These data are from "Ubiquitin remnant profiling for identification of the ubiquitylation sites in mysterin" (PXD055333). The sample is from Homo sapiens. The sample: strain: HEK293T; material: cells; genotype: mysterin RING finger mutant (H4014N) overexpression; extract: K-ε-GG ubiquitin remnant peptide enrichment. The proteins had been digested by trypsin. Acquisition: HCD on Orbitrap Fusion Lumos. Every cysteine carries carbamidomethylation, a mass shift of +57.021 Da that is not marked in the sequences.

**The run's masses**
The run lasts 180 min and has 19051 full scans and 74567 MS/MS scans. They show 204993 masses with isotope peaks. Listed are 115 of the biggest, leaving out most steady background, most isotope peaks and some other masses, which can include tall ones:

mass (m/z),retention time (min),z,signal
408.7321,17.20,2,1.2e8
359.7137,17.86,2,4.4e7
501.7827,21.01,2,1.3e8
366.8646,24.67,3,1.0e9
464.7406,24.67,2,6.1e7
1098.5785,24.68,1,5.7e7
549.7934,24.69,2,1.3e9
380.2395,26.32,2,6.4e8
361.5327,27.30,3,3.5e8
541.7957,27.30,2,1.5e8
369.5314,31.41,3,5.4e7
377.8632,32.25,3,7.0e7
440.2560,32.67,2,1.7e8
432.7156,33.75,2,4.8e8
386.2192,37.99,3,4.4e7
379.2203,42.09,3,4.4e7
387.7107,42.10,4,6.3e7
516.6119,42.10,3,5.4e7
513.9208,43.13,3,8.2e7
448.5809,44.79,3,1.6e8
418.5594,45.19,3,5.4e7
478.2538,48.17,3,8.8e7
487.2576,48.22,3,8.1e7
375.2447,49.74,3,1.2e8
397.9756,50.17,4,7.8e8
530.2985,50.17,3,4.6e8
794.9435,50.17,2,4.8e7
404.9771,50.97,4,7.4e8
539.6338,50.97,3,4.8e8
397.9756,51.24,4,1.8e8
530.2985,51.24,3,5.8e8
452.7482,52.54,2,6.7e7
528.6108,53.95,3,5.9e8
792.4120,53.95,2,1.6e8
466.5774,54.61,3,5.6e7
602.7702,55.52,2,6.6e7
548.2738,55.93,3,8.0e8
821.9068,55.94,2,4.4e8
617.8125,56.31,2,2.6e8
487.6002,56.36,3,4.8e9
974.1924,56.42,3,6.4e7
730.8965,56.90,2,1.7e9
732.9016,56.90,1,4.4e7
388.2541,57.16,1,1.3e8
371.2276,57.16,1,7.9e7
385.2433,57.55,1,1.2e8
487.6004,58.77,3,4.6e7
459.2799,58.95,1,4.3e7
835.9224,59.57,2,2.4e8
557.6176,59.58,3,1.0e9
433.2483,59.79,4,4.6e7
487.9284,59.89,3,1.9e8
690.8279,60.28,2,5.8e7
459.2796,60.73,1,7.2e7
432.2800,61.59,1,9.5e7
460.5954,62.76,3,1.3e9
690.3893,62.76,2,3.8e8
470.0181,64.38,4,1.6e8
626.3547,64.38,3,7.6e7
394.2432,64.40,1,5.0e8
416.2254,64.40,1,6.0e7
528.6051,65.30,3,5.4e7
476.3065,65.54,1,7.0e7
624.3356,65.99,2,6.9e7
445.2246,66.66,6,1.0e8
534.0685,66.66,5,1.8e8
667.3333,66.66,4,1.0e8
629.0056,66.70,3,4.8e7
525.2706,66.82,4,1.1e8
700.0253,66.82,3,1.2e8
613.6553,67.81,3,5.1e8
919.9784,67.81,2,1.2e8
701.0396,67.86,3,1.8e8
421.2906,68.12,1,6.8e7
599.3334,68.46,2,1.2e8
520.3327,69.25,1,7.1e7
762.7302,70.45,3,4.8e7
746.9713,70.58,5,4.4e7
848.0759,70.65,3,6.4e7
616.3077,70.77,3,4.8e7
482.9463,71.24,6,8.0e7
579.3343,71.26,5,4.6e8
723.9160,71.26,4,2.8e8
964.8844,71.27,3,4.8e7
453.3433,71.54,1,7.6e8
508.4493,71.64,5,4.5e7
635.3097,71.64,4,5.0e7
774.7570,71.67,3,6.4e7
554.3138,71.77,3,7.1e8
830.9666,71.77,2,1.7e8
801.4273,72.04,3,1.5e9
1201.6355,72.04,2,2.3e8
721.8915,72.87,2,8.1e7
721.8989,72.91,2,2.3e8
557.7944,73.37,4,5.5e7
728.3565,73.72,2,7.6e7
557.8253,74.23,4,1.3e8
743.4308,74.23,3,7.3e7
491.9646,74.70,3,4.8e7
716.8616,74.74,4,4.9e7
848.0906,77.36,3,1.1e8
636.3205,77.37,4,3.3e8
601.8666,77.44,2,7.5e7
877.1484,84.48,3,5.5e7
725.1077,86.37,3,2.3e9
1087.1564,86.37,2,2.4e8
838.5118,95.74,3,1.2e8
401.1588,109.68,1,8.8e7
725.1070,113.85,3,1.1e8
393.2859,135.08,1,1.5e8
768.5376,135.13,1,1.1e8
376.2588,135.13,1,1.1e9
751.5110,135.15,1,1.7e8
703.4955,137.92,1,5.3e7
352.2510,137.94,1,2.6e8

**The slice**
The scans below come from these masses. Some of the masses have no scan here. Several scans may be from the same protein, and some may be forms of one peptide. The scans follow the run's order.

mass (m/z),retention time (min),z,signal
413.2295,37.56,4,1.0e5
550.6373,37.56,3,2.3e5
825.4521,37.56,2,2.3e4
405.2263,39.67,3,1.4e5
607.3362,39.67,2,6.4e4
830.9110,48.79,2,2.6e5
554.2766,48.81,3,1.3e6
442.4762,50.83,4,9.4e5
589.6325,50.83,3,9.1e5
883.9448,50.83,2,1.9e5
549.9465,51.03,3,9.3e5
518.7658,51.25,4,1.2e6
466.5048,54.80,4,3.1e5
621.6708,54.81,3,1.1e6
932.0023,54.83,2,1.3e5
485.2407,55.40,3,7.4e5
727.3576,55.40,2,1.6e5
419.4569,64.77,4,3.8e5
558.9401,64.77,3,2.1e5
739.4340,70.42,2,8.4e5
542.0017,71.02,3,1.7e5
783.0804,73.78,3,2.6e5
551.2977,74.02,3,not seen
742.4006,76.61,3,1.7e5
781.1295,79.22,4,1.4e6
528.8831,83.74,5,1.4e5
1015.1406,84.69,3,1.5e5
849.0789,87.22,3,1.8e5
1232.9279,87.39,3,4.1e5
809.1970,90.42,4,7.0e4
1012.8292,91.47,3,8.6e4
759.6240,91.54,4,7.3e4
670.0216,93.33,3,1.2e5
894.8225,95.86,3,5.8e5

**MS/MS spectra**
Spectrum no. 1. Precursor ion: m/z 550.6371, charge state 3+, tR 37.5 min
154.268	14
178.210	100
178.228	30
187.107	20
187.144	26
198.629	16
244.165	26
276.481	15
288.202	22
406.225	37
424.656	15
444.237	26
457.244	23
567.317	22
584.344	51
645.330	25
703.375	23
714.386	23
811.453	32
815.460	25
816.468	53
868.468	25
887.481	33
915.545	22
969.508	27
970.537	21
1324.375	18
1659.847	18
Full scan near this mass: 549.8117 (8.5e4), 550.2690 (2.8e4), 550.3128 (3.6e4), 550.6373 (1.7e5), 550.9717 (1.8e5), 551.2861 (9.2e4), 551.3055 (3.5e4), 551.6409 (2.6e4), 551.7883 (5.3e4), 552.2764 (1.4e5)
Ranking:
1. KIENVPTGPNNK(+114.04)PK | very likely, 90%
Protein: Peptidyl-prolyl cis-trans isomerase H (PPIH, O43447)
Ion assignments: y2 at 244.165 | y6^2 at 406.225 | b5-17 at 567.317 | b5 at 584.344 | y5 at 714.386 | y6 at 811.453 | y7 at 868.468 | y8 at 969.508

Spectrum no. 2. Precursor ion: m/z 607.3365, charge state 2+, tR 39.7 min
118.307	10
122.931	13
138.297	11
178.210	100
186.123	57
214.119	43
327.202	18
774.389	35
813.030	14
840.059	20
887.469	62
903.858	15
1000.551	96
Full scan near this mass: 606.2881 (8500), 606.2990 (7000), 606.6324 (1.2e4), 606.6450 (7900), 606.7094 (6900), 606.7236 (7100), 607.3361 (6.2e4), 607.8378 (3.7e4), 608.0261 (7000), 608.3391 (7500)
Ranking:
1. NVLLDK(+114.04)QNR | very likely, 90%
Protein: Dual serine/threonine and tyrosine protein kinase (DSTYK, Q6XUX3)
Ion assignments: a2 at 186.123 | b2 at 214.119 | b3 at 327.202 | y5 at 774.389 | y6 at 887.469 | y7 at 1000.551

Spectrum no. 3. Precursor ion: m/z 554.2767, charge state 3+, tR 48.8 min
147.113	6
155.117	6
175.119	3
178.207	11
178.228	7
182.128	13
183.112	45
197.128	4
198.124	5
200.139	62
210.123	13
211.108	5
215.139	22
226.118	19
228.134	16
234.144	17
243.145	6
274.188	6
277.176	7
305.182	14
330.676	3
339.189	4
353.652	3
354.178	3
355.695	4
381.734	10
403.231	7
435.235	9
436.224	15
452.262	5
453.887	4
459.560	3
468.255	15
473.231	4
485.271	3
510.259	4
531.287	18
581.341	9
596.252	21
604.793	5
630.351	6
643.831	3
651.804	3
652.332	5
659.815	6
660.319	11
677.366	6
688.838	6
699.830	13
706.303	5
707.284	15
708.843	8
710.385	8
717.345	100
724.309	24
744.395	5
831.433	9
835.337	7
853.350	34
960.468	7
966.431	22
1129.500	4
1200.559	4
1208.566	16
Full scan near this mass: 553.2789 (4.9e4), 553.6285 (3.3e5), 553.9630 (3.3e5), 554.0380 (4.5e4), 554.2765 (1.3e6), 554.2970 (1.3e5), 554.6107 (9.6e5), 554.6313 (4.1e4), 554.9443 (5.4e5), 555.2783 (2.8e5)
Ranking:
1. QVPQK(+114.04)LEQCMASK | near certain, 99%
Protein: Exocyst complex component 4 (EXOC4, Q96A65)
Ion assignments: y1 at 147.113 | int VP at 197.128 | int PQ-28 at 198.124 | a2 at 200.139 | b2-18 at 210.123 | b2-17 at 211.108 | int PQ at 226.118 | b2 at 228.134 | y2 at 234.144 | y3 at 305.182 | b5-18^2 at 339.189 | y6-18^2 at 353.652 | b4-18 at 435.235 | y4 at 436.224 | int PQK(+114.04) at 468.255 | int K(+114.04)LE at 485.271 | int PQK(+114.04)L at 581.341 | y5 at 596.252 | y9^2 at 604.793 | y10-18^2 at 659.815 | b5-18 at 677.366 | y6-18 at 706.303 | y6-17 at 707.284 | y11-17^2 at 708.843 | int PQK(+114.04)LE at 710.385 | y11^2 at 717.345 | y6 at 724.309 | y7-18 at 835.337 | y7 at 853.350 | y8 at 966.431 | y9 at 1208.566

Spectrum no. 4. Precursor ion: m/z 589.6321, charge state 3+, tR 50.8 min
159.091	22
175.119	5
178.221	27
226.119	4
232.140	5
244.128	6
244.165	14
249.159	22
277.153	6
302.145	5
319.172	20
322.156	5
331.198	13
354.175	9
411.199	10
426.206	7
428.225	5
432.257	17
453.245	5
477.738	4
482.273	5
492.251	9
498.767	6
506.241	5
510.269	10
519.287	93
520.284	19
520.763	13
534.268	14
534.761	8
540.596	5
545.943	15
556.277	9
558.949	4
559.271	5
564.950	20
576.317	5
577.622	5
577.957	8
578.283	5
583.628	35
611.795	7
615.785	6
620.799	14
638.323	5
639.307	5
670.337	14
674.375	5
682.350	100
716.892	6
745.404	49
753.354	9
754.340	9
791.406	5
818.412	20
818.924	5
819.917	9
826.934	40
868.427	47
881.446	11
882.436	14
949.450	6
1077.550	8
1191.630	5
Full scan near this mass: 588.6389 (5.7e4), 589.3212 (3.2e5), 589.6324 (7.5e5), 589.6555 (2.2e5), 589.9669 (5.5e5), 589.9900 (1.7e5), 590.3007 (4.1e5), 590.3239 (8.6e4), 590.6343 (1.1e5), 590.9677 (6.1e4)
Ranking:
1. QGK(+114.04)VEDKWYSLSGR | near certain, 99%
Protein: Toll-interacting protein (TOLLIP, Q9H0E2)
Ion assignments: Imm-W at 159.091 | y1 at 175.119 | y2 at 232.140 | int DK at 244.128 | y3-17 at 302.145 | y3 at 319.172 | b3-17 at 411.199 | y7-17^2 at 426.206 | b3 at 428.225 | y4 at 432.257 | y8^2 at 498.767 | b4-17 at 510.269 | y5 at 519.287 | b8-18^2 at 534.268 | b8-17^2 at 534.761 | y9^2 at 556.277 | precursor-18^3 at 583.628 | y10-18^2 at 611.795 | y10^2 at 620.799 | b5-18 at 638.323 | b5-17 at 639.307 | y11^2 at 670.337 | y6 at 682.350 | b6-18 at 753.354 | b6-17 at 754.340 | y12^2 at 791.406 | y13^2 at 819.917 | y7 at 868.427 | b7-18 at 881.446 | b7-17 at 882.436

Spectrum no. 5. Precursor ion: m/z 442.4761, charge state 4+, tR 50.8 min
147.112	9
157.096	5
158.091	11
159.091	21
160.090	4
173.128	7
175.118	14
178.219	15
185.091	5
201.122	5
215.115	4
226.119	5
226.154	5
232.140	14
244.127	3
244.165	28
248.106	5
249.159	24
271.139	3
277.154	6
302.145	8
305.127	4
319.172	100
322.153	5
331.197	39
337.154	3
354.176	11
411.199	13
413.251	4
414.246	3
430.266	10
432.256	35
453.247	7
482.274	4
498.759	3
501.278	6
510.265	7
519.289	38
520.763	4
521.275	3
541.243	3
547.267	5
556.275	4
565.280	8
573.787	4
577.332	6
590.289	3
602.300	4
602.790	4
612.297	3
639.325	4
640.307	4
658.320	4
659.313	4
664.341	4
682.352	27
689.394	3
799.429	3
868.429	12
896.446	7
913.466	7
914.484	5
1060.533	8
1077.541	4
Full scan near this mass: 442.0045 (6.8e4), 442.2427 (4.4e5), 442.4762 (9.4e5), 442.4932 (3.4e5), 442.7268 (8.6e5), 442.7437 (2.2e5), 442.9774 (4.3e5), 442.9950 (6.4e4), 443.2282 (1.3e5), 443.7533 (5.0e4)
The same neutral mass as scan 4, in a different charge state and at about the same time. Recurring here: scan 4's y2, y3, y4, y5, y6, y7, y8^2 and y9^2.
Ranking:
1. QGK(+114.04)VEDKWYSLSGR | near certain, 98%
Protein: Toll-interacting protein (TOLLIP, Q9H0E2)
Ion assignments: a2 at 158.091 | Imm-W at 159.091 | y3^2 at 160.090 | int SL-28 at 173.128 | y1 at 175.118 | int SL at 201.122 | y2-17 at 215.115 | y2 at 232.140 | int DK at 244.127 | y3-17 at 302.145 | y3 at 319.172 | b3-17 at 411.199 | y4-18 at 414.246 | y4 at 432.256 | y8^2 at 498.759 | y5-18 at 501.278 | b4-17 at 510.265 | y5 at 519.289 | y9-18^2 at 547.267 | y9^2 at 556.275 | int KWYS at 565.280 | b10-18^2 at 659.313 | y6-18 at 664.341 | y6 at 682.352 | y7 at 868.429

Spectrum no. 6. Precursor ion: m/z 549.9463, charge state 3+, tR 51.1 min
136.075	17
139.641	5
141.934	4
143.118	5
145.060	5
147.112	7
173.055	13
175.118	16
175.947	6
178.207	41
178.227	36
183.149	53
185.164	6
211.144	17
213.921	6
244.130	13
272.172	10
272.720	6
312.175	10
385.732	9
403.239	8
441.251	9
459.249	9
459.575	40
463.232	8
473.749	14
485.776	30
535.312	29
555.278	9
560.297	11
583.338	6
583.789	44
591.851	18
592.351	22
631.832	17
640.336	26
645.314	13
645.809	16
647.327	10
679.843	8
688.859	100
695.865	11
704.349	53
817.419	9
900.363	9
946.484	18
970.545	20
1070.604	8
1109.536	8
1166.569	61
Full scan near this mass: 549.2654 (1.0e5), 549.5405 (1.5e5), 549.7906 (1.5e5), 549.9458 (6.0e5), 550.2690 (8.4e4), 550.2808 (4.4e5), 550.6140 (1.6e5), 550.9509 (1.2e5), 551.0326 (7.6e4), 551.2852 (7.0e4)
Ranking:
1. DGVPIGYK(+114.04)GSTFHR | near certain, 99%
Protein: Peptidyl-prolyl cis-trans isomerase H (PPIH, O43447)
Ion assignments: Imm-Y at 136.075 | a2 at 145.060 | b2 at 173.055 | y1 at 175.118 | int PI-28 at 183.149 | int PI at 211.144 | a3 at 244.130 | y2 at 312.175 | y3 at 459.249 | y11^3 at 459.575 | int GYK(+114.04) at 463.232 | y7^2 at 473.749 | y8^2 at 555.278 | y4 at 560.297 | y9^2 at 583.789 | y10^2 at 640.336 | y5 at 647.327 | y11-18^2 at 679.843 | y11^2 at 688.859 | y6 at 704.349 | y7 at 946.484 | y8 at 1109.536 | y9 at 1166.569

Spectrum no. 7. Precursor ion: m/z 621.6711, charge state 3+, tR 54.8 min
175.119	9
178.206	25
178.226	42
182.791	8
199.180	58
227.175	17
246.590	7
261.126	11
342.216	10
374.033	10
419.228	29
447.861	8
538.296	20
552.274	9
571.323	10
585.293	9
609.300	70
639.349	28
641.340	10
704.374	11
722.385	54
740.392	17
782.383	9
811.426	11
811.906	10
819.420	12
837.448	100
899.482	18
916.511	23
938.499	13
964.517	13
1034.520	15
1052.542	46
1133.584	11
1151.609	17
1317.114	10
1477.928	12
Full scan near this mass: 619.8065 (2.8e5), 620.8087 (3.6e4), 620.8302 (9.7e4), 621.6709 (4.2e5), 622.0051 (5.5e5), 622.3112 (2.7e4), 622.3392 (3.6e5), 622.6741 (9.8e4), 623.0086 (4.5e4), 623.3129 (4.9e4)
Ranking:
1. ILNEK(+114.04)VNTPTTTVYR | near certain, 99%
Protein: Threonine--tRNA ligase 1, cytoplasmic (TARS1, P26639)
Ion assignments: y1 at 175.119 | a2 at 199.180 | b2 at 227.175 | int K(+114.04)V at 342.216 | y7^2 at 419.228 | y4 at 538.296 | y5 at 639.349 | y6-18 at 722.385 | y6 at 740.392 | y7 at 837.448 | y8 at 938.499 | y9-18 at 1034.520 | y9 at 1052.542 | y10-18 at 1133.584 | y10 at 1151.609

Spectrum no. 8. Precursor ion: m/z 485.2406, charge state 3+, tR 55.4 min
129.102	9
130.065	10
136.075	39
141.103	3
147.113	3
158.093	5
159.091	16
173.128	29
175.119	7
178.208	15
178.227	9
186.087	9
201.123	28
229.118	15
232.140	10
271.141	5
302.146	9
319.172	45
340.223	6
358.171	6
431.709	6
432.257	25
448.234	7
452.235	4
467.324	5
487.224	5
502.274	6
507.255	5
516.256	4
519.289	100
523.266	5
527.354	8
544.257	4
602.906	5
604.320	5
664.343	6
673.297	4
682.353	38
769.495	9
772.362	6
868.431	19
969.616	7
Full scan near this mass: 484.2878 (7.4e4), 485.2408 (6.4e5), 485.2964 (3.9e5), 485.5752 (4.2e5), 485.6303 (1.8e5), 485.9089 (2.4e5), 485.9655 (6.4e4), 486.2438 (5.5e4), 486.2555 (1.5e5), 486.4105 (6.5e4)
Compared with scan 4, the neutral mass is about 313.17 Da lighter. The peaks in common include scan 4's y1, y2, y3, y4, y5, y6 and y7.
Ranking:
1. VEDK(+114.04)WYSLSGR | near certain, 99%
Protein: Toll-interacting protein (TOLLIP, Q9H0E2)
Ion assignments: Imm-Y at 136.075 | y1-17 at 158.093 | Imm-W at 159.091 | y1 at 175.119 | a2 at 201.123 | b2 at 229.118 | y2 at 232.140 | y3-17 at 302.146 | y3 at 319.172 | int DK(+114.04) at 358.171 | y4 at 432.257 | y5 at 519.289 | y6-18 at 664.343 | int EDK(+114.04)W at 673.297 | y6 at 682.353 | b5 at 772.362 | y7 at 868.431

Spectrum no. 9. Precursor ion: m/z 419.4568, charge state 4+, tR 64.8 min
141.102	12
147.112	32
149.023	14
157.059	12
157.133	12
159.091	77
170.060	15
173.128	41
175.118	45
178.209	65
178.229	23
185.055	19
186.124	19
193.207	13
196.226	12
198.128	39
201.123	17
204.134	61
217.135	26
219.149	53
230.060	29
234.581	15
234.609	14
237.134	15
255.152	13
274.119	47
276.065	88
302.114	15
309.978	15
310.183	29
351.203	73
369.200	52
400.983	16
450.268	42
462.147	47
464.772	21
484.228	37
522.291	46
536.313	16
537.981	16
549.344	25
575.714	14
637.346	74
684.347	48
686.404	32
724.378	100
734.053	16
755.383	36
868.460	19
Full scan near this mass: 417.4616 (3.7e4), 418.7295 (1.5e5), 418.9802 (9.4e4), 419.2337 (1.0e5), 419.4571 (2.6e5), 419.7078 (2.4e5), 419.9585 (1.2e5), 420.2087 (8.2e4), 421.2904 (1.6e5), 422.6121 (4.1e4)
Ranking:
1. CDWLDGK(+114.04)HVVFGK | near certain, 99%
Protein: Peptidyl-prolyl cis-trans isomerase H (PPIH, O43447)
Ion assignments: y1 at 147.112 | Imm-W at 159.091 | y2-18 at 186.124 | y2 at 204.134 | b2 at 276.065 | y7^3 at 310.183 | y3 at 351.203 | y4 at 450.268 | b3 at 462.147 | y7^2 at 464.772 | y5 at 549.344 | y6 at 686.404

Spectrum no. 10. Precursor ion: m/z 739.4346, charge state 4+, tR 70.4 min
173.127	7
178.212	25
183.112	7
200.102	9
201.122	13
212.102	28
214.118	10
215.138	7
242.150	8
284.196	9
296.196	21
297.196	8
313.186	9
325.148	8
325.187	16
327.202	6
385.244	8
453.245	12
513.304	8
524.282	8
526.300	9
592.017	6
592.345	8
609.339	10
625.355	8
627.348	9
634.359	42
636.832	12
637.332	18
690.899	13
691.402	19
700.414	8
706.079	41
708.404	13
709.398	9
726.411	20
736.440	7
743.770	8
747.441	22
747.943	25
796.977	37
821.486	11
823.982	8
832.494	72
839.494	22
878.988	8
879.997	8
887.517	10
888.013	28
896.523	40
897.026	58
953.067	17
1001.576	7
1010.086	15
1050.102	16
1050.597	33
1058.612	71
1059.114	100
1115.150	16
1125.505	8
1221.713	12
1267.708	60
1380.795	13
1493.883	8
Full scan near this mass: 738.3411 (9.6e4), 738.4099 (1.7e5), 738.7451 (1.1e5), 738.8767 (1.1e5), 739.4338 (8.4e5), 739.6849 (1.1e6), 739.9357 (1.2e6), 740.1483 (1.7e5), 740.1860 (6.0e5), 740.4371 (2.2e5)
Ranking:
1. VTIAQGGVLPNIQAVLLPKKTESHK(+114.04)AK | toss-up, 40%
2. VTIAQGGVLPNIQAVLLPK(+114.04)KTESHKAK | long shot, 30%
3. VTIAQGGVLPNIQAVLLPKK(+114.04)TESHKAK | long shot, 25%
Protein: Histone H2A type 2-C (H2AC20, Q16777)
Ion assignments under the best match: a2 at 173.127 | b2-18 at 183.112 | int AQ at 200.102 | b2 at 201.122 | int PN at 212.102 | int GGV at 214.118 | int TI at 215.138 | int IQ at 242.150 | int AVL at 284.196 | b3-18 at 296.196 | int IAQ at 313.186 | int LPN at 325.187 | int GGVL at 327.202 | b4 at 385.244 | int PNIQ at 453.245 | b5 at 513.304 | int PNIQA at 524.282 | b7-18 at 609.339 | y10-18^2 at 625.355 | b7 at 627.348 | y10^2 at 634.359 | y11^2 at 690.899 | y11^2 iso1 at 691.402 | y18^3 at 706.079 | b8-18 at 708.404 | b8 at 726.411 | y19^3 at 743.770 | y12^2 at 747.441 | y12^2 iso1 at 747.943 | y13^2 at 796.977 | b9-18 at 821.486 | y14-17^2 at 823.982 | y14^2 at 832.494 | b9 at 839.494 | y15-18^2 at 887.517 | y15-17^2 at 888.013 | y15^2 at 896.523 | y15^2 iso1 at 897.026 | y16^2 at 953.067 | y17-17^2 at 1001.576 | y17^2 at 1010.086 | y18-17^2 at 1050.102 | b11 at 1050.597 | y18^2 at 1058.612 | y18^2 iso1 at 1059.114 | y19^2 at 1115.150 | y22^2 at 1221.713 | y10 at 1267.708 | y11 at 1380.795 | y12 at 1493.883

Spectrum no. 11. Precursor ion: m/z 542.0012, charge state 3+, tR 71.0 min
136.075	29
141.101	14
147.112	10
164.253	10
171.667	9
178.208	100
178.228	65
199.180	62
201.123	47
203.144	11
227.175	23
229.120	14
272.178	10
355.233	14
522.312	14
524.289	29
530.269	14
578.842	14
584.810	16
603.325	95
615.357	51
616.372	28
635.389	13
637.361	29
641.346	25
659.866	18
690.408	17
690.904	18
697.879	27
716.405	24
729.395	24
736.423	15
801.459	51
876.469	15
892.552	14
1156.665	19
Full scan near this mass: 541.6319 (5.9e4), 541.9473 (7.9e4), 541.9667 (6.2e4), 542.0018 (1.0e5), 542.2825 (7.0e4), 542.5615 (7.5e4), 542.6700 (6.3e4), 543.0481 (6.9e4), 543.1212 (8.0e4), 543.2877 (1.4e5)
Ranking:
1. LIQILK(+114.04)GQSLLQR | very likely, 90%
Protein: Flap endonuclease GEN homolog 1 (GEN1, Q17RS7)
Ion assignments: a2 at 199.180 | b2 at 227.175 | b3 at 355.233 | y9^2 at 578.842 | y5 at 616.372 | y10^2 at 635.389 | y11-18^2 at 690.408 | y11-17^2 at 690.904 | y7 at 801.459 | y9 at 1156.665

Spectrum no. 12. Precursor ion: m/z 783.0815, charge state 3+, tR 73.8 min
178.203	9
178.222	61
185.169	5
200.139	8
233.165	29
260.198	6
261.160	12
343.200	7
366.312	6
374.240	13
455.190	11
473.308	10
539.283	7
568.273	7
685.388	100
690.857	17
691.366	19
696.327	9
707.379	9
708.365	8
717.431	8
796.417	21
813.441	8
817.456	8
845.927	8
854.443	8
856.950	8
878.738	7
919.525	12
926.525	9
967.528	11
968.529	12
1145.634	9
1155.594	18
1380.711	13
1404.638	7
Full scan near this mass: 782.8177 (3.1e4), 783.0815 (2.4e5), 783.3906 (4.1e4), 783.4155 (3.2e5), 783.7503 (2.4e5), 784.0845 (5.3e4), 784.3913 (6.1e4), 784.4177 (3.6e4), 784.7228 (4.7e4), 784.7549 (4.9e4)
Ranking:
1. IFTK(+114.04)LSYPQDNLQPDVNLK | near certain, 99%
Protein: Flap endonuclease GEN homolog 1 (GEN1, Q17RS7)
Ion assignments: a2 at 233.165 | y2 at 260.198 | b2 at 261.160 | y6^2 at 343.200 | y3 at 374.240 | int PQDN at 455.190 | y4 at 473.308 | int PDVNL at 539.283 | int PQDNL at 568.273 | y6 at 685.388 | y12^2 at 690.857 | int PQDNLQ at 696.327 | b5 at 717.431 | y7-17 at 796.417 | y7 at 813.441 | y8 at 926.525 | b7 at 967.528 | b7 iso1 at 968.529 | y10 at 1155.594 | y12 at 1380.711

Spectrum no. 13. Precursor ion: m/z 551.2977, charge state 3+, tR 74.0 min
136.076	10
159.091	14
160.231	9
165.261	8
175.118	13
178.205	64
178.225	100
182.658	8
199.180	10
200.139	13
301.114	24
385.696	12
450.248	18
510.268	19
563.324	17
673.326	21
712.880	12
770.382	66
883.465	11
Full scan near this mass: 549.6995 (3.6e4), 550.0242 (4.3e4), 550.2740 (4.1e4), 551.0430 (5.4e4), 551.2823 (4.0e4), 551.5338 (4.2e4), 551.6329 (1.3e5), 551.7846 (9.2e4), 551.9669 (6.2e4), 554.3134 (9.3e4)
Ranking:
1. ANDILK(+114.04)LPYSTFR | near certain, 99%
Protein: T-box transcription factor TBX3 (TBX3, O15119) (or a close relative)
Ion assignments: Imm-Y at 136.076 | y1 at 175.118 | b3 at 301.114 | y6^2 at 385.696 | y4 at 510.268 | y5 at 673.326 | y6 at 770.382 | y7 at 883.465

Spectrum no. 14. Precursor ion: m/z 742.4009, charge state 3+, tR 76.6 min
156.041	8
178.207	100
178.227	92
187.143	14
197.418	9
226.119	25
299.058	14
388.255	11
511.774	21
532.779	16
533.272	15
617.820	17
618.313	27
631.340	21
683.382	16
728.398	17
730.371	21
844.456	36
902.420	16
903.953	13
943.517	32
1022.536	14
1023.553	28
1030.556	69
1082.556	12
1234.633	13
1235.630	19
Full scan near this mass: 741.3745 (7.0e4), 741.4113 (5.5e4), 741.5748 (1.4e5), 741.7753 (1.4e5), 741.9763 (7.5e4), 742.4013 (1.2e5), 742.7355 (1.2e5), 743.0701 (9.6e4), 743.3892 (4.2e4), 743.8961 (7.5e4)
Ranking:
1. EK(+114.04)ALNALNNLSVNVENQIK | very likely, 90%
Protein: Armadillo repeat-containing protein 10 (ARMC10, Q8N2F6)
Ion assignments: y3 at 388.255 | b9-18^2 at 532.779 | b9-17^2 at 533.272 | y5 at 631.340 | y7 at 844.456 | y8 at 943.517 | y9 at 1030.556 | b9 at 1082.556

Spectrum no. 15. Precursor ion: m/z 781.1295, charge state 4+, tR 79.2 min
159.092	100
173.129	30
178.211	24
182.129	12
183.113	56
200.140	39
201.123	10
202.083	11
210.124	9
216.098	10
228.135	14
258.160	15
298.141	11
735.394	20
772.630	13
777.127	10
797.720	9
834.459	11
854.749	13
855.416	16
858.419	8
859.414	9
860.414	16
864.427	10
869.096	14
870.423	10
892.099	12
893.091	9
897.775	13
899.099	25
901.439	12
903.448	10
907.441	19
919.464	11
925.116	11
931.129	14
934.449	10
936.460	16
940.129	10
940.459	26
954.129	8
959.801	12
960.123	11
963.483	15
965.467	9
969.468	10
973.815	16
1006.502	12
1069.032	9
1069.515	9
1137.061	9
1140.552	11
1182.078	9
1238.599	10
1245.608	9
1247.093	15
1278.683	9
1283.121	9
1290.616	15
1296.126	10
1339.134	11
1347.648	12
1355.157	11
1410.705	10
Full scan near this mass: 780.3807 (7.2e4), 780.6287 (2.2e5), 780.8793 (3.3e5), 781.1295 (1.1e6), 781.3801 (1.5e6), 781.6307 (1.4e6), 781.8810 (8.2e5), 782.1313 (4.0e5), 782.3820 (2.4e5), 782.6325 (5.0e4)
Ranking: no confident match

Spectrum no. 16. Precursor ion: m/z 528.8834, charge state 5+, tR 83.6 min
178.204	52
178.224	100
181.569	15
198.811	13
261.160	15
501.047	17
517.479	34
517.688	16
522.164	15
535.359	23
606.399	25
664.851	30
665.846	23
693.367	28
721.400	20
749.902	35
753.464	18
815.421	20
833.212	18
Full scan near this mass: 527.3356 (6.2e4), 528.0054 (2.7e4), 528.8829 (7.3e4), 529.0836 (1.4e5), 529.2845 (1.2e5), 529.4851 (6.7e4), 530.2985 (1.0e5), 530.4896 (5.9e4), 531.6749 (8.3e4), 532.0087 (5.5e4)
Ranking:
1. GK(+114.04)VLHEEHVELLMEEFAFLKK | very likely, 90%
Protein: Biliverdin reductase A (BLVRA, P53004)
Ion assignments: y20^5 at 517.479 | y4 at 535.359 | y5 at 606.399 | b11^2 at 693.367 | b12^2 at 749.902 | y6 at 753.464 | b13^2 at 815.421

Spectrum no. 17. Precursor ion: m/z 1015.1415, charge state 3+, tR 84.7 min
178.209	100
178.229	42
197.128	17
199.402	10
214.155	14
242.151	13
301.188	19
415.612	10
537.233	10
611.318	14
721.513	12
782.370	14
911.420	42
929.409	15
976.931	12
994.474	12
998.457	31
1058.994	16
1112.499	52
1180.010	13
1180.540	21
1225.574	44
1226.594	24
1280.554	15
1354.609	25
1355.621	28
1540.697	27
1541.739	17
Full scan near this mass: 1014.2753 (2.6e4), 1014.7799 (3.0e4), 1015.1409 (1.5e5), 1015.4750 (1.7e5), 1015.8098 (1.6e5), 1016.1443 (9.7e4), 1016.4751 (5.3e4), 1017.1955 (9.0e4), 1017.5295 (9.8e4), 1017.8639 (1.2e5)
Ranking:
1. QLENSLNEFGEK(+114.04)WELNSGDGAFYGPK | very likely, 90%
Protein: Threonine--tRNA ligase 1, cytoplasmic (TARS1, P26639)
Ion assignments: a2 at 214.155 | b2 at 242.151 | y3 at 301.188 | y5 at 611.318 | b7-17 at 782.370 | y9 at 911.420 | y10 at 998.457 | y11 at 1112.499 | y12 at 1225.574 | y13 at 1354.609 | y13 iso1 at 1355.621 | y14 at 1540.697

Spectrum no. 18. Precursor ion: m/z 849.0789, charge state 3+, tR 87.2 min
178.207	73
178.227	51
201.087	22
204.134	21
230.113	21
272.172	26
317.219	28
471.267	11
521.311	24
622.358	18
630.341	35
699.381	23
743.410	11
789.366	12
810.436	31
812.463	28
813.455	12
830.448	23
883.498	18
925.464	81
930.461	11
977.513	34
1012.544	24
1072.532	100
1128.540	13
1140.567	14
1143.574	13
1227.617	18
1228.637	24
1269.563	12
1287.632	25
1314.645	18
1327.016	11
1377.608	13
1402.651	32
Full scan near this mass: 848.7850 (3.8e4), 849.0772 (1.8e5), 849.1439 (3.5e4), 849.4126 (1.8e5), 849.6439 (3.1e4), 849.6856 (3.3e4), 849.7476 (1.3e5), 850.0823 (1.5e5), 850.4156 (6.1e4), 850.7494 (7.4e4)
Ranking:
1. TQNK(+114.04)LLAEMDSQFDSTTGFLGK | near certain, 99%
Protein: BET1 homolog (BET1, O15155)
Ion assignments: int AE at 201.087 | y2 at 204.134 | b2 at 230.113 | y3 at 317.219 | y5 at 521.311 | y6 at 622.358 | b5 at 699.381 | y8 at 810.436 | b6 at 812.463 | b7 at 883.498 | y9 at 925.464 | b8 at 1012.544 | y10 at 1072.532 | b9 at 1143.574 | y12 at 1287.632 | y13 at 1402.651

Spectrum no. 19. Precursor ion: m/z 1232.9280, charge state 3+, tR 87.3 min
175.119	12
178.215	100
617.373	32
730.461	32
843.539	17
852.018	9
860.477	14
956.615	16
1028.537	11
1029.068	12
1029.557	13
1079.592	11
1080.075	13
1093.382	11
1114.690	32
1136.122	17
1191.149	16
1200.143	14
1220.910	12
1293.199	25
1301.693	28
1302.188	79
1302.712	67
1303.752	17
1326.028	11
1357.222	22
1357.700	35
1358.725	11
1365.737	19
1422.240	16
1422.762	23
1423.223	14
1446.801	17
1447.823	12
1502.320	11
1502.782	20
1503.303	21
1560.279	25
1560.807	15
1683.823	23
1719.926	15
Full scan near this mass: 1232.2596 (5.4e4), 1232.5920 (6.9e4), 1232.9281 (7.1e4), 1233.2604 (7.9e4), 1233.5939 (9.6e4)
Ranking: no confident match

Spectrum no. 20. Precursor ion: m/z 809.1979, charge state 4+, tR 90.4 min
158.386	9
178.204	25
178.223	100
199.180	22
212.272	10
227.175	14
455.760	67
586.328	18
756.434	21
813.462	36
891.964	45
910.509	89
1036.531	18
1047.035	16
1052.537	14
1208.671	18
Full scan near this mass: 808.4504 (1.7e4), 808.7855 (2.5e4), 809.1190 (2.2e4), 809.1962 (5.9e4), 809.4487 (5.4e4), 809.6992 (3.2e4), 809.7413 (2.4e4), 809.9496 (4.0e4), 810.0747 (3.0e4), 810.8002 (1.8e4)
Ranking:
1. ILTFLETYLASGHQK(+114.04)PLPTVPGGLSPVQR | toss-up, 60%
2. other | toss-up, 40%
Protein: T-complex protein 11-like protein 1 (TCP11L1, Q9NUJ3), if the peptide is right
Ion assignments: a2 at 199.180 | b2 at 227.175 | y9^2 at 455.760 | y5 at 586.328 | y7 at 756.434 | y8 at 813.462 | y9 at 910.509 | y22^2 at 1208.671

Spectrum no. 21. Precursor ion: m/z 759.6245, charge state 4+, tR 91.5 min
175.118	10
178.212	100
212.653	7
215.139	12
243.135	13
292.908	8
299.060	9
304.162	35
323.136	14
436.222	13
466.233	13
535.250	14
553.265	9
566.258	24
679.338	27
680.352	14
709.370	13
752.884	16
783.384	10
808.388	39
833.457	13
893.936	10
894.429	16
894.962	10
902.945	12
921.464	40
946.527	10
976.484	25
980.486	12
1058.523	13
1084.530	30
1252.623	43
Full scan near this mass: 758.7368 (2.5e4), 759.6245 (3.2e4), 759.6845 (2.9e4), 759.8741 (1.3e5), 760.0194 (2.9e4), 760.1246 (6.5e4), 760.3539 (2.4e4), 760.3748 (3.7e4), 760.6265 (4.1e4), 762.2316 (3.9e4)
Ranking:
1. WNK(+114.04)VIHCTVPPGVDSFYLEIFDER | very likely, 90%
Protein: Toll-interacting protein (TOLLIP, Q9H0E2)
Ion assignments: y1 at 175.118 | int LE-28 at 215.139 | int LE at 243.135 | y2 at 304.162 | int PPGVD at 466.233 | int FYLE at 553.265 | y4 at 566.258 | y5 at 679.338 | y6 at 808.388 | b15-18^2 at 893.936 | b15-17^2 at 894.429 | b15^2 at 902.945 | y7 at 921.464 | b16^2 at 976.484 | y8 at 1084.530 | b9 at 1252.623

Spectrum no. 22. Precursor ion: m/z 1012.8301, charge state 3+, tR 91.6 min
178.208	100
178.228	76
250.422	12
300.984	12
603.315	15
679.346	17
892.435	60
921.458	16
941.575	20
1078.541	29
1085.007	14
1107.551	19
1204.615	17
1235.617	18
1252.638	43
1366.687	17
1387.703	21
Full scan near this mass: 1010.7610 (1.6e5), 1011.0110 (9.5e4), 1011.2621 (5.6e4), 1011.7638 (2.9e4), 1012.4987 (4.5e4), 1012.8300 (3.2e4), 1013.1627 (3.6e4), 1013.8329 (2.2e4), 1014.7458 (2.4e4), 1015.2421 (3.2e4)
Ranking:
1. WNK(+114.04)VIHCTVPPGVDSFYLEIFDER as its M+1 isotope | toss-up, 60%
2. other | toss-up, 40%
Protein: Toll-interacting protein (TOLLIP, Q9H0E2), if the peptide is right
Ion assignments: y5 at 679.346 | y15^2 at 892.435 | y7 at 921.458 | b20^2 at 1235.617 | b9 at 1252.638 | b22^2 at 1366.687

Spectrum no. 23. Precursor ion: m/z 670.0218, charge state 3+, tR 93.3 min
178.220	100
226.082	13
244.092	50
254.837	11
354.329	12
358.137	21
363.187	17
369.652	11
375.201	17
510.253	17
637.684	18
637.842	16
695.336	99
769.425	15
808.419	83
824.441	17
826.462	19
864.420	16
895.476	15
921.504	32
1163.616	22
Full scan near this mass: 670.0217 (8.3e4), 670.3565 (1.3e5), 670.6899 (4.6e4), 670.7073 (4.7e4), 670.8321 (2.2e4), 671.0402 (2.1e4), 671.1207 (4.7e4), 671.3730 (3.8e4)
Ranking:
1. DQNIFVQK(+114.04)LLGQFSEK | near certain, 99%
Protein: Biliverdin reductase A (BLVRA, P53004)
Ion assignments: b2-18 at 226.082 | b2 at 244.092 | b3 at 358.137 | y3 at 363.187 | int NIF at 375.201 | y4 at 510.253 | y10-17^2 at 637.842 | y6 at 695.336 | y12^2 at 769.425 | y7 at 808.419 | y8 at 921.504

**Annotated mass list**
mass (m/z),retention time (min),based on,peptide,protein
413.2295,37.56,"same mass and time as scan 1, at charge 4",KIENVPTGPNNK(+114.04)PK,PPIH
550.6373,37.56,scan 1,KIENVPTGPNNK(+114.04)PK,PPIH
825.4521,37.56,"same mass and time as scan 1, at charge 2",KIENVPTGPNNK(+114.04)PK,PPIH
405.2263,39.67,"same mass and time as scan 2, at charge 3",NVLLDK(+114.04)QNR,DSTYK
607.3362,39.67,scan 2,NVLLDK(+114.04)QNR,DSTYK
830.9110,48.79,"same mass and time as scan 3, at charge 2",QVPQK(+114.04)LEQCMASK,EXOC4
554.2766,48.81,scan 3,QVPQK(+114.04)LEQCMASK,EXOC4
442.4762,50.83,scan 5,QGK(+114.04)VEDKWYSLSGR,TOLLIP
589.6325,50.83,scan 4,QGK(+114.04)VEDKWYSLSGR,TOLLIP
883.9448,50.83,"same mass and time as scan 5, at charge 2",QGK(+114.04)VEDKWYSLSGR,TOLLIP
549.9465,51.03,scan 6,DGVPIGYK(+114.04)GSTFHR,PPIH
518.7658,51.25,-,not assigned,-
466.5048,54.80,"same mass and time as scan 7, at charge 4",ILNEK(+114.04)VNTPTTTVYR,TARS1
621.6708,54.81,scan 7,ILNEK(+114.04)VNTPTTTVYR,TARS1
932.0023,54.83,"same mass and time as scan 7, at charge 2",ILNEK(+114.04)VNTPTTTVYR,TARS1
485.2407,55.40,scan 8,VEDK(+114.04)WYSLSGR,TOLLIP
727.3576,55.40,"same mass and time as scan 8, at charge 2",VEDK(+114.04)WYSLSGR,TOLLIP
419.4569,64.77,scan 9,CDWLDGK(+114.04)HVVFGK,PPIH
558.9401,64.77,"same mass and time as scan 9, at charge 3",CDWLDGK(+114.04)HVVFGK,PPIH
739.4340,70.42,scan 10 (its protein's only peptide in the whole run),VTIAQGGVLPNIQAVLLPKKTESHK(+114.04)AK (site uncertain),H2AC20 (rests on one peptide)
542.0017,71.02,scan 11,LIQILK(+114.04)GQSLLQR,GEN1
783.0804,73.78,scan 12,IFTK(+114.04)LSYPQDNLQPDVNLK,GEN1
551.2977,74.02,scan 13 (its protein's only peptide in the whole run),ANDILK(+114.04)LPYSTFR,TBX3 (or a close relative) (rests on one peptide)
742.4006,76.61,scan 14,EK(+114.04)ALNALNNLSVNVENQIK,ARMC10
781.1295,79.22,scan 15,not assigned,-
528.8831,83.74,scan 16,GK(+114.04)VLHEEHVELLMEEFAFLKK,BLVRA
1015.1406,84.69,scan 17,QLENSLNEFGEK(+114.04)WELNSGDGAFYGPK,TARS1
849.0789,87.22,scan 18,TQNK(+114.04)LLAEMDSQFDSTTGFLGK,BET1
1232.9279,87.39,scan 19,not assigned,-
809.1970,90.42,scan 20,ILTFLETYLASGHQK(+114.04)PLPTVPGGLSPVQR (uncertain),"TCP11L1, if the peptide is right"
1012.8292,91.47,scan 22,WNK(+114.04)VIHCTVPPGVDSFYLEIFDER as its M+1 isotope (uncertain),"TOLLIP, if the peptide is right"
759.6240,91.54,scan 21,WNK(+114.04)VIHCTVPPGVDSFYLEIFDER,TOLLIP
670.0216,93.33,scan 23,DQNIFVQK(+114.04)LLGQFSEK,BLVRA
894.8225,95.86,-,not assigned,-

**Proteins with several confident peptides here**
- Scans 1, 6 and 9: 3 peptides of Peptidyl-prolyl cis-trans isomerase H (PPIH, O43447). These scans cover residues 54-67, 131-143 and 153-166 of its 177 residues.
- Scans 4, 5, 8 and 21: 3 peptides of Toll-interacting protein (TOLLIP, Q9H0E2). These scans cover residues 100-123 and 144-157 of its 274 residues. Scan 22 may belong here too.
- Scans 7 and 17: 2 peptides of Threonine--tRNA ligase 1, cytoplasmic (TARS1, P26639). These scans cover residues 239-253 and 518-543 of its 723 residues.
- Scans 11 and 12: 2 peptides of Flap endonuclease GEN homolog 1 (GEN1, Q17RS7). These scans cover residues 225-237 and 678-696 of its 908 residues.
- Scans 16 and 23: 2 peptides of Biliverdin reductase A (BLVRA, P53004). These scans cover residues 118-138 and 254-269 of its 296 residues.